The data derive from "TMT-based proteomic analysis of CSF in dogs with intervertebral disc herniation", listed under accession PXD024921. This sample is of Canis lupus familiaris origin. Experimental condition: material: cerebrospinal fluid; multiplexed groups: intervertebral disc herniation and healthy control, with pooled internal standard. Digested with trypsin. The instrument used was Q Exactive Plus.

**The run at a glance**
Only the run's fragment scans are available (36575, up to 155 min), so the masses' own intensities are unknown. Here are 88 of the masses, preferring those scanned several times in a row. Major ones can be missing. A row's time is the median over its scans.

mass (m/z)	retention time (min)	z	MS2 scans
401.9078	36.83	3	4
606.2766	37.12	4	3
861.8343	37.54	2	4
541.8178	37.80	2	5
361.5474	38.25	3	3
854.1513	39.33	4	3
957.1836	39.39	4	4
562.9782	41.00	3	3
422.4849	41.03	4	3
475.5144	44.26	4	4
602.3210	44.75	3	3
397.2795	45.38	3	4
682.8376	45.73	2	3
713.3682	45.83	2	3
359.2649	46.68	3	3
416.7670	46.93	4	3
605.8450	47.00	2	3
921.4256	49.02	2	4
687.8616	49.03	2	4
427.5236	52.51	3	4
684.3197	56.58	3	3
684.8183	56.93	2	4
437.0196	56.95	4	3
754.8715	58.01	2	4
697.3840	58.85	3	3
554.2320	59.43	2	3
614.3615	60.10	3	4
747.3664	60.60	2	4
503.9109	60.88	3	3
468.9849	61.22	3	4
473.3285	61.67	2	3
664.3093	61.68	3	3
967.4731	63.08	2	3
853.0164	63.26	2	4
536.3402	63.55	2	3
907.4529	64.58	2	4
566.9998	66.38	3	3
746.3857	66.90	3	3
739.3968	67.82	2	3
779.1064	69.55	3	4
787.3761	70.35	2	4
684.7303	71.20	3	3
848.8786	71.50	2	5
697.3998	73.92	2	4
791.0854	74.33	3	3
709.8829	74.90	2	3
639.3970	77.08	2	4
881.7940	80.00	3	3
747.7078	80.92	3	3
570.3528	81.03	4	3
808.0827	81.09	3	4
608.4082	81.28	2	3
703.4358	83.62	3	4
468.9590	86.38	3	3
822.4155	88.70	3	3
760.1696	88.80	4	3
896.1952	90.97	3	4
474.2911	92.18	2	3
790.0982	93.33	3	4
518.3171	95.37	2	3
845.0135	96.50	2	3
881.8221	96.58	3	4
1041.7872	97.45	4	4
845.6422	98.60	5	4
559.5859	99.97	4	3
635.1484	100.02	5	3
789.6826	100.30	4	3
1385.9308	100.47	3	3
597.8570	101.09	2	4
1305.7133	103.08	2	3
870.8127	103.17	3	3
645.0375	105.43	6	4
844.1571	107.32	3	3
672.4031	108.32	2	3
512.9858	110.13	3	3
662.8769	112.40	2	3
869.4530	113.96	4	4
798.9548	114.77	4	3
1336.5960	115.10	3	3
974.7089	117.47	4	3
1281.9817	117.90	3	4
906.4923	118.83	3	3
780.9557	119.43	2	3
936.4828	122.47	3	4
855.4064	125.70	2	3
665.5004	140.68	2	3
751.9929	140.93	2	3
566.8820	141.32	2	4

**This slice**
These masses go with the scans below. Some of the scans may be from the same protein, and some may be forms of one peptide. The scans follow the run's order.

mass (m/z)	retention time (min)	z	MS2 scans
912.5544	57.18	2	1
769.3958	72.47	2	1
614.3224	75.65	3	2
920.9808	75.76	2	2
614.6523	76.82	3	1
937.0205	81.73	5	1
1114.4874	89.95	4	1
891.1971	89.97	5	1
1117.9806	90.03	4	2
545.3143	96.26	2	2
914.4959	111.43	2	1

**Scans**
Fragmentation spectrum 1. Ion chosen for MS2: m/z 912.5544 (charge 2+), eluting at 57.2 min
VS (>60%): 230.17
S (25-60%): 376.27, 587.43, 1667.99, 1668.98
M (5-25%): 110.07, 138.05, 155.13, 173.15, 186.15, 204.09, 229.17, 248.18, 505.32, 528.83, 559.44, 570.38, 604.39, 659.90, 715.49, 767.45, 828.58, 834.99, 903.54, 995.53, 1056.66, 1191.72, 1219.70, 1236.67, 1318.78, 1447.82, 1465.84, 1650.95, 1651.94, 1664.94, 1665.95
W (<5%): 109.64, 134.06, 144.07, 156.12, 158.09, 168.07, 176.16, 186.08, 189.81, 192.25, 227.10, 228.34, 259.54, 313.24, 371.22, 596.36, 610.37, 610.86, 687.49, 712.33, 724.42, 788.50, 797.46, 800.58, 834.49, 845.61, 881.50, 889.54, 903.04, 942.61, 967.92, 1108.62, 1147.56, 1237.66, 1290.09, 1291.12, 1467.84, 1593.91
Possible identities: {"(+229.16)-K(+229.16)QINNYVEK(+229.16) via the M+1 peak": 0.99}
Assigned peaks: 230.17 [tag ion], 376.27 [y1], 587.43 [b1], 903.54 [precursor-17(2+)], 715.49 [b2], 505.32 [y2], 767.45 [y4], 1056.66 [b5], 828.58 [b3], 559.44 [a1], 604.39 [y3], 1447.82 [b8], 1318.78 [b7], 1219.70 [b6], 995.53 [y6], 528.83 [b5(2+)], 1236.67 [y8], 659.90 [b7(2+)], 881.50 [y5], 687.49 [a2], 800.58 [a3], 942.61 [b4], 1108.62 [y7], 724.42 [b8(2+)], 903.04 [precursor-18(2+)], 610.37 [b6(2+)]

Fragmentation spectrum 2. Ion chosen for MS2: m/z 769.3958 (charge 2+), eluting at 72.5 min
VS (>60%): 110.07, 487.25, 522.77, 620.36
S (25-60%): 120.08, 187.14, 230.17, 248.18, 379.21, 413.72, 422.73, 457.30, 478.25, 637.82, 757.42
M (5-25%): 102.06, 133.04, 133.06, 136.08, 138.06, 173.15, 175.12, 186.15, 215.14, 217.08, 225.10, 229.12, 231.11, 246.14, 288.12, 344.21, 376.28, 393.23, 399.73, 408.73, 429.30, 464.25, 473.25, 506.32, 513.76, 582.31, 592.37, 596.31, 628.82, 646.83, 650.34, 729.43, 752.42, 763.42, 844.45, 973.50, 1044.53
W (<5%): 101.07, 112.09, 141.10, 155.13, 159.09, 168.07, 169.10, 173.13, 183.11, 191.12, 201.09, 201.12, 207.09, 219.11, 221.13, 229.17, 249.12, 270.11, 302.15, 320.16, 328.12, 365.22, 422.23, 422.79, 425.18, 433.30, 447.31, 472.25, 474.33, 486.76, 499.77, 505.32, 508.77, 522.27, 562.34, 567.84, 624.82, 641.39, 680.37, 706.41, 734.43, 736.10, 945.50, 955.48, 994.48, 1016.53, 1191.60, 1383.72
Possible identities: {"(+229.16)-NLYHSEAFTIN": 0.99}
Assigned peaks: 110.07 [immonium H], 522.77 [b7(2+)], 487.25 [b6(2+)], 620.36 [b3], 230.17 [tag ion], 637.82 [b9-18(2+)], 422.73 [b5(2+)], 478.25 [b6-18(2+)], 457.30 [b2], 413.72 [b5-18(2+)], 187.14 [TI-28 internal], 120.08 [immonium F], 757.42 [b4], 513.76 [b7-18(2+)], 136.08 [immonium Y], 133.06 [y1], 344.21 [b1], 596.31 [b8(2+)], 288.12 [SEA internal], 973.50 [b6], 246.14 [y2], 1044.53 [b7], 217.08 [SE internal], 215.14 [TI internal], 429.30 [a2], 844.45 [b5], 592.37 [a3], 102.06 [immonium E], 646.83 [b9(2+)], 231.11 [FT-18 internal], 225.10 [HS internal], 229.12 [y2-17], 249.12 [FT internal], 270.11 [SEA-18 internal], 302.15 [AFT-18 internal], 219.11 [AF internal], 425.18 [HSEA internal], 1191.60 [b8], 207.09 [HS-18 internal], 191.12 [AF-28 internal], 201.09 [EA internal], 945.50 [a6], 1016.53 [a7], 221.13 [FT-28 internal], 320.16 [AFT internal], 955.48 [b6-18]

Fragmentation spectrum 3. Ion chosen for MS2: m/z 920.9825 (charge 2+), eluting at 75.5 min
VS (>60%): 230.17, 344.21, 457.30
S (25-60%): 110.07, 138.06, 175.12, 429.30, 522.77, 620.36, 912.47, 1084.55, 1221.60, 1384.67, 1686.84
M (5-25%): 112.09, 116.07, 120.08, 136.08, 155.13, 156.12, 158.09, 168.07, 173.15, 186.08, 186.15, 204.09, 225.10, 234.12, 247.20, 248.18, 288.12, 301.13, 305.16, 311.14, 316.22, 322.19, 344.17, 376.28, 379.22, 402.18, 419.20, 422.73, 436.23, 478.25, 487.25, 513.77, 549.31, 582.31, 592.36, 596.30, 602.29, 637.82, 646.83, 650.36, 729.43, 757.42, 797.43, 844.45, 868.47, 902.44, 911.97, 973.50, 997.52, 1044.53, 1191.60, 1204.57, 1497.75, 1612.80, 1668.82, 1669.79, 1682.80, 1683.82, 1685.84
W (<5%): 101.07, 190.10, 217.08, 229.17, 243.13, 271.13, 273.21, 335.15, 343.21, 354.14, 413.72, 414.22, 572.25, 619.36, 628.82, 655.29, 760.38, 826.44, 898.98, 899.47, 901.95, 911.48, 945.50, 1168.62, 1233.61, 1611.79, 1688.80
Compared with scan 2, this peptide measures about 303.17 Da heavier. The peaks in common include that scan's b5, b6, b6(2+), b7, b7(2+), b8, b8(2+) and b9(2+). Moved by the same mass: scan 2's y1 to 436.23 (y3 here), y2 to 549.31 (y4 here).
Possible identities: {"(+229.16)-NLYHSEAFTINFR": 0.99}
Assigned peaks: 344.21 [b1], 230.17 [tag ion], 457.30 [b2], 620.36 [b3], 429.30 [a2], 1084.55 [y9], 1221.60 [y10], 175.12 [y1], 110.07 [immonium H], 522.77 [b7(2+)], 912.47 [precursor-17(2+)], 1384.67 [y11], 868.47 [y7], 637.82 [b9-18(2+)], 757.42 [b4], 316.22 [a1], 487.25 [b6(2+)], 592.36 [a3], 1497.75 [y12], 120.08 [immonium F], 973.50 [b6], 419.20 [y3-17], 997.52 [y8], 911.97 [precursor-18(2+)], 436.23 [y3], 1044.53 [b7], 797.43 [y6], 136.08 [immonium Y], 322.19 [y2], 650.36 [y5], 158.09 [y1-17], 729.43 [a4], 301.13 [YH internal], 478.25 [b6-18(2+)], 513.77 [b7-18(2+)], 549.31 [y4], 225.10 [HS internal], 844.45 [b5], 112.09 [immonium R-17], 596.30 [b8(2+)], 1191.60 [b8], 305.16 [y2-17], 1204.57 [y10-17], 288.12 [SEA internal], 646.83 [b9(2+)], 945.50 [a6], 354.14 [HSE internal], 760.38 [b11(2+)], 217.08 [SE internal], 826.44 [b5-18]

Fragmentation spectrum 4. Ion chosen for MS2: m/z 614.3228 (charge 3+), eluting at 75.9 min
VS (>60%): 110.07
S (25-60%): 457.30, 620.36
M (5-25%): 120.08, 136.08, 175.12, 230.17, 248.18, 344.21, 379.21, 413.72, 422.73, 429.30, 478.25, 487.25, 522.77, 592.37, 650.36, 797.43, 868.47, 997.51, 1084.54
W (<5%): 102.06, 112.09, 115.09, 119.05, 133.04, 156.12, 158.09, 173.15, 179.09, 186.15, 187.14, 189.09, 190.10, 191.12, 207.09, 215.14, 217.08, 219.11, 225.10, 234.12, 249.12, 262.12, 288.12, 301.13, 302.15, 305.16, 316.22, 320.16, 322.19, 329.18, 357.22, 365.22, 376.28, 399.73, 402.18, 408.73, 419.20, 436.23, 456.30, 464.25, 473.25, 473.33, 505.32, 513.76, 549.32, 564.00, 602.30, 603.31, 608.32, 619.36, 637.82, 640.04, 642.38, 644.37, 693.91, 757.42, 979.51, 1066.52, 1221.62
Same neutral mass as scan 3, in a different charge state and at about the same time. Recurring here: scan 3's y2, y3, y4, y5, y6, y7, y8 and y9.
Possible identities: {"(+229.16)-NLYHSEAFTINFR": 0.99}
Assigned peaks: 110.07 [immonium H], 620.36 [b3], 457.30 [b2], 136.08 [immonium Y], 344.21 [b1], 120.08 [immonium F], 1084.54 [y9], 379.21 [b4(2+)], 868.47 [y7], 230.17 [tag ion], 175.12 [y1], 650.36 [y5], 422.73 [b5(2+)], 797.43 [y6], 429.30 [a2], 413.72 [b5-18(2+)], 478.25 [b6-18(2+)], 592.37 [a3], 487.25 [b6(2+)], 997.51 [y8], 522.77 [b7(2+)], 217.08 [SE internal], 549.32 [y4], 608.32 [precursor-18(3+)], 419.20 [y3-17], 305.16 [y2-17], 158.09 [y1-17], 288.12 [SEA internal], 513.76 [b7-18(2+)], 436.23 [y3], 225.10 [HS internal], 322.19 [y2], 102.06 [immonium E], 234.12 [NF-28 internal], 187.14 [TI-28 internal], 757.42 [b4], 637.82 [b9-18(2+)], 112.09 [immonium R-17], 189.09 [SE-28 internal], 316.22 [a1], 262.12 [NF internal], 602.30 [y10-18(2+)], 320.16 [AFT internal], 191.12 [AF-28 internal], 207.09 [HS-18 internal], 302.15 [AFT-18 internal], 329.18 [TIN internal], 219.11 [AF internal], 215.14 [TI internal], 301.13 [YH internal], 249.12 [FT internal]

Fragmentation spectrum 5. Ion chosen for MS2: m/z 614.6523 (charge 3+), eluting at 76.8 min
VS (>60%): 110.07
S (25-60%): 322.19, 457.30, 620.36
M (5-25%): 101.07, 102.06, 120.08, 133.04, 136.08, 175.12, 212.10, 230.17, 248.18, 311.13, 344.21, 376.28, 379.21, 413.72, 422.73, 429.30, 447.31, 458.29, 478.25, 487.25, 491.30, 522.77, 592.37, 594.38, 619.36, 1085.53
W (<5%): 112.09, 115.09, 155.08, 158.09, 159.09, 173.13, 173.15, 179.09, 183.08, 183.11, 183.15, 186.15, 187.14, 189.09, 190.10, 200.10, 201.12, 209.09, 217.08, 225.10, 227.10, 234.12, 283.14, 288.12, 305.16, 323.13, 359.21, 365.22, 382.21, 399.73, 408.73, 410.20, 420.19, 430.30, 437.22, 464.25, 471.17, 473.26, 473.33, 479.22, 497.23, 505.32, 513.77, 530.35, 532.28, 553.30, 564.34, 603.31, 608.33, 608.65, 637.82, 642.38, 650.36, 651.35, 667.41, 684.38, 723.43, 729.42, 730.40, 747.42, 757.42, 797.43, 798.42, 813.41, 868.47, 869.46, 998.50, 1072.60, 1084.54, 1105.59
Against scan 3, this peptide measures about 0.98 Da heavier. Recurring here: scan 3's b1, b2, b3, b4, b6(2+), b7(2+), y1 and y2. Shifted by that mass: scan 3's y3 to 437.22, y5 to 651.35, y6 to 798.42, y7 to 869.46, y8 to 998.50.
Possible identities: {"(+229.16)-NLYHSEAFTIN(+0.98)FR": 0.99}
Assigned peaks: 110.07 [immonium H], 322.19 [y2], 620.36 [b3], 457.30 [b2], 230.17 [tag ion], 120.08 [immonium F], 136.08 [immonium Y], 175.12 [y1], 344.21 [b1], 379.21 [b4(2+)], 422.73 [b5(2+)], 522.77 [b7(2+)], 478.25 [b6-18(2+)], 487.25 [b6(2+)], 413.72 [b5-18(2+)], 429.30 [a2], 102.06 [immonium E], 1085.53 [y9], 592.37 [a3], 869.46 [y7], 158.09 [y1-17], 217.08 [SE internal], 798.42 [y6], 437.22 [y3], 305.16 [y2-17], 757.42 [b4], 651.35 [y5], 998.50 [y8], 608.65 [precursor-18(3+)], 513.77 [b7-18(2+)], 637.82 [b9-18(2+)], 225.10 [HS internal], 420.19 [y3-17], 189.09 [SE-28 internal], 112.09 [immonium R-17]

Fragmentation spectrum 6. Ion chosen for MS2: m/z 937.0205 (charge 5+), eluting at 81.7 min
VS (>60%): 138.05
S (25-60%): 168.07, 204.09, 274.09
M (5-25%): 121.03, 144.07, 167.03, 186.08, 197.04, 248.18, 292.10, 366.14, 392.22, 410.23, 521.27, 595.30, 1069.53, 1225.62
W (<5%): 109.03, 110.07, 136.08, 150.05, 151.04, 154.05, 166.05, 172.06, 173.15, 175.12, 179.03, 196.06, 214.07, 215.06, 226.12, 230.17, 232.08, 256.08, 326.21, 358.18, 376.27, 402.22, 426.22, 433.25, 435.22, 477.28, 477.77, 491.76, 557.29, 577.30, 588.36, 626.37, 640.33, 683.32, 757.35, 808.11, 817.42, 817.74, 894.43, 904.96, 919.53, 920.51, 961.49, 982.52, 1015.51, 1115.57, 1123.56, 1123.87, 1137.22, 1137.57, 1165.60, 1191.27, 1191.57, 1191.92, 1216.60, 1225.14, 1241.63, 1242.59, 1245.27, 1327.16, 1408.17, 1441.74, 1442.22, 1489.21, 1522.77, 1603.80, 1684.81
Possible identities: {"(+229.16)-GDTHTQIMQGLGFNLTER, glycosylated (about 2434 Da of glycan, composition uncertain)": 0.90}
Assigned peaks: 138.05 [HexNAc fragment oxonium], 204.09 [HexNAc oxonium], 168.07 [HexNAc-2H2O oxonium], 274.09 [NeuAc-H2O oxonium], 366.14 [HexHexNAc oxonium], 1225.62 [Y1(2+)], 186.08 [HexNAc-H2O oxonium], 292.10 [NeuAc oxonium], 144.07 [HexNAc fragment oxonium], 230.17 [tag ion], 402.22 [b2], 491.76 [b7(2+)], 1327.16 [Y2(2+)], 175.12 [y1], 435.22 [b6(2+)], 1408.17 [Y3(2+)], 1489.21 [Y4(2+)], 640.33 [b4], 426.22 [b6-18(2+)], 982.52 [b7], 817.42 [Y1(3+)], 110.07 [immonium H], 1241.63 [b9], 557.29 [b8(2+)]

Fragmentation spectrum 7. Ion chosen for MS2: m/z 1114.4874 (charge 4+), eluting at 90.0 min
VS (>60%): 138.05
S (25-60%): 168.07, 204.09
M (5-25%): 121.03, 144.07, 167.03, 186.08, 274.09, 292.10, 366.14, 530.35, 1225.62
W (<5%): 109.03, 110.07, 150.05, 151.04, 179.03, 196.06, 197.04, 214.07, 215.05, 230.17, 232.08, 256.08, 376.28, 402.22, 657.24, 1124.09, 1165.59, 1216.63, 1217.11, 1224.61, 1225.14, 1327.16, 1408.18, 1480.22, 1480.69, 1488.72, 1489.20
Possible identities: no peptide assigned

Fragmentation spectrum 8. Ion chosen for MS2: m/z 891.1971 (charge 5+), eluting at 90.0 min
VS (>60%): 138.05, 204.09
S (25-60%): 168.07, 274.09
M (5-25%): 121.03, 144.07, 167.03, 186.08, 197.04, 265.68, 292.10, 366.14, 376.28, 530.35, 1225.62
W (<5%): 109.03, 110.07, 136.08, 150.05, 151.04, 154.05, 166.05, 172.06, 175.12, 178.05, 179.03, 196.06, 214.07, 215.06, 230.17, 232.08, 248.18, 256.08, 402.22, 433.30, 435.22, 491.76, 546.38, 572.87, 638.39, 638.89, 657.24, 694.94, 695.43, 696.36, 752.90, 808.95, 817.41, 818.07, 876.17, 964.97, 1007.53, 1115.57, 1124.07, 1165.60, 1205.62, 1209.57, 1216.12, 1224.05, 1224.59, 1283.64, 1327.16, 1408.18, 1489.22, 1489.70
Possible identities: {"(+229.16)-GDTHTQIMQGLGFNLTER carrying about 2205 Da of N-glycan of unsettled composition": 0.90}
Assigned peaks: 138.05 [HexNAc fragment oxonium], 204.09 [HexNAc oxonium], 168.07 [HexNAc-2H2O oxonium], 274.09 [NeuAc-H2O oxonium], 366.14 [HexHexNAc oxonium], 186.08 [HexNAc-H2O oxonium], 1225.62 [Y1(2+)], 292.10 [NeuAc oxonium], 144.07 [HexNAc fragment oxonium], 230.17 [tag ion], 1124.07 [Y0(2+)], 175.12 [y1], 402.22 [b2], 1327.16 [Y2(2+)], 1224.59 [b9-17], 491.76 [b7(2+)], 110.07 [immonium H], 1489.22 [Y4(2+)], 435.22 [b6(2+)], 657.24 [HexHexNAcNeuAc oxonium], 1408.18 [Y3(2+)], 817.41 [Y1(3+)]

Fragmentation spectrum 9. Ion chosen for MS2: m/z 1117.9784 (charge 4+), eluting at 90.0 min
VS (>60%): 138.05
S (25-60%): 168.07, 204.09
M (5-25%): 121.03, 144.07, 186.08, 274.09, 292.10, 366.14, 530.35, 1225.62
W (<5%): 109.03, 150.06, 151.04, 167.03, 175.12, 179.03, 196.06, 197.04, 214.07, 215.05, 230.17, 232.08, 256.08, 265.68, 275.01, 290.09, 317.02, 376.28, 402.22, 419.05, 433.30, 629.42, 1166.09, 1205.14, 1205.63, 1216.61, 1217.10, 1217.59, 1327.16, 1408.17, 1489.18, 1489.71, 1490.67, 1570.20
Possible identities: no confident match

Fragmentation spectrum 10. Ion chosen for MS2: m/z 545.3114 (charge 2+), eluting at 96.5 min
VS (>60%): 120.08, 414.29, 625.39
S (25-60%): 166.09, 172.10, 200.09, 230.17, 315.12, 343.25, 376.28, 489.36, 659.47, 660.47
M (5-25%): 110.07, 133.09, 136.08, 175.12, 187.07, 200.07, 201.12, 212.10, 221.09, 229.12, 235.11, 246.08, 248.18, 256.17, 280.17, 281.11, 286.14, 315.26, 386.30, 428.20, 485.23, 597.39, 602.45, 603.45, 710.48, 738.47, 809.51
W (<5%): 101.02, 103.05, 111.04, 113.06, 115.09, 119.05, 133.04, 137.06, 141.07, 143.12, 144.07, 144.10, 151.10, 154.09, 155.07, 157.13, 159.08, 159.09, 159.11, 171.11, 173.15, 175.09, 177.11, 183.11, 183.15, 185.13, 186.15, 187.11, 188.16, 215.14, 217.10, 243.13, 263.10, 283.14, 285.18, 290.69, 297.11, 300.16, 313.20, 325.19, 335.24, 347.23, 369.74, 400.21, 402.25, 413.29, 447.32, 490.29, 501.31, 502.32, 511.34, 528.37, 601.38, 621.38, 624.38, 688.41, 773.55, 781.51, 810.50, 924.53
Possible identities: {"(+229.16)-IAPNLADF": 0.99}
Assigned peaks: 625.39 [b4], 414.29 [b2], 120.08 [immonium F], 230.17 [tag ion], 166.09 [y1], 343.25 [b1], 738.47 [b5], 281.11 [y2], 710.48 [a5], 315.26 [a1], 597.39 [a4], 386.30 [a2], 809.51 [b6], 263.10 [y2-18], 924.53 [b7], 325.19 [PNL internal], 300.16 [LAD internal], 283.14 [APN internal], 781.51 [a6], 511.34 [b3]

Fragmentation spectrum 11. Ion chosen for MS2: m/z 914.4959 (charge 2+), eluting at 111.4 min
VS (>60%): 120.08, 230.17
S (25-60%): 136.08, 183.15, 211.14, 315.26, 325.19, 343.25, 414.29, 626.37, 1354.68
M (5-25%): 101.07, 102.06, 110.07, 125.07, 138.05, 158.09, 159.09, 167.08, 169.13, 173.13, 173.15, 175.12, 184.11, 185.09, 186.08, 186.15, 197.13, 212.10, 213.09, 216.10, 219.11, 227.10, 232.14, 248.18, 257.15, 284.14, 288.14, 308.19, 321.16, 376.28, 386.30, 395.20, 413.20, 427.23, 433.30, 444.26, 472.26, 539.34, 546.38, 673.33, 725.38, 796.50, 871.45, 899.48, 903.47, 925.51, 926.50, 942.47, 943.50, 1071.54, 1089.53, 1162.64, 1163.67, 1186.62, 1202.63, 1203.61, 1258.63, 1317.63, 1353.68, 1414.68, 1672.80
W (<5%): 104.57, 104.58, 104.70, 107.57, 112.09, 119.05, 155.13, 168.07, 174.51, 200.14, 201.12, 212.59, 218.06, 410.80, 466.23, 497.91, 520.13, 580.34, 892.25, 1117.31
Possible identities: {"(+229.16)-IAPN(+0.98)LADFAFSLYR": 0.99}
Assigned peaks: 230.17 [tag ion], 120.08 [immonium F], 136.08 [immonium Y], 343.25 [b1], 414.29 [b2], 315.26 [a1], 626.37 [b4], 903.47 [y7], 1202.63 [y10], 175.12 [y1], 1414.68 [y12], 1317.63 [y11], 925.51 [b7], 158.09 [y1-17], 386.30 [a2], 321.16 [y2-17], 1089.53 [y9], 1071.54 [y9-18], 112.09 [immonium R-17]

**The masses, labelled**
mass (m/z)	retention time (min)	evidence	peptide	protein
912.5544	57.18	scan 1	(+229.16)-K(+229.16)QINNYVEK(+229.16) via the M+1 peak	SERPINA1
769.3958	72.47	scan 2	(+229.16)-NLYHSEAFTIN	SERPINA1
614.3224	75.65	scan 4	(+229.16)-NLYHSEAFTINFR	SERPINA1
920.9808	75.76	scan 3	(+229.16)-NLYHSEAFTINFR	SERPINA1
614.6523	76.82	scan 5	(+229.16)-NLYHSEAFTIN(+0.98)FR	SERPINA1
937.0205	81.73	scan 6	(+229.16)-GDTHTQIMQGLGFNLTER plus an N-glycan near 2434 Da; its composition is open	SERPINA1
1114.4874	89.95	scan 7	unknown	-
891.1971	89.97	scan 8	(+229.16)-GDTHTQIMQGLGFNLTER plus an N-glycan near 2205 Da; its composition is open	SERPINA1
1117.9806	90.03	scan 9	unknown	-
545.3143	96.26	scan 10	(+229.16)-IAPNLADF	SERPINA1
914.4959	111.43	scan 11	(+229.16)-IAPN(+0.98)LADFAFSLYR	SERPINA1

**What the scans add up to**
- Scans 1, 2, 3, 4, 5, 6, 8, 10 and 11: 6 peptides of Alpha 1 antitrypsin (SERPINA1, A1ILJ0). These scans cover residues 47-60, 91-108, 157-169 and 176-184 of its 415 residues.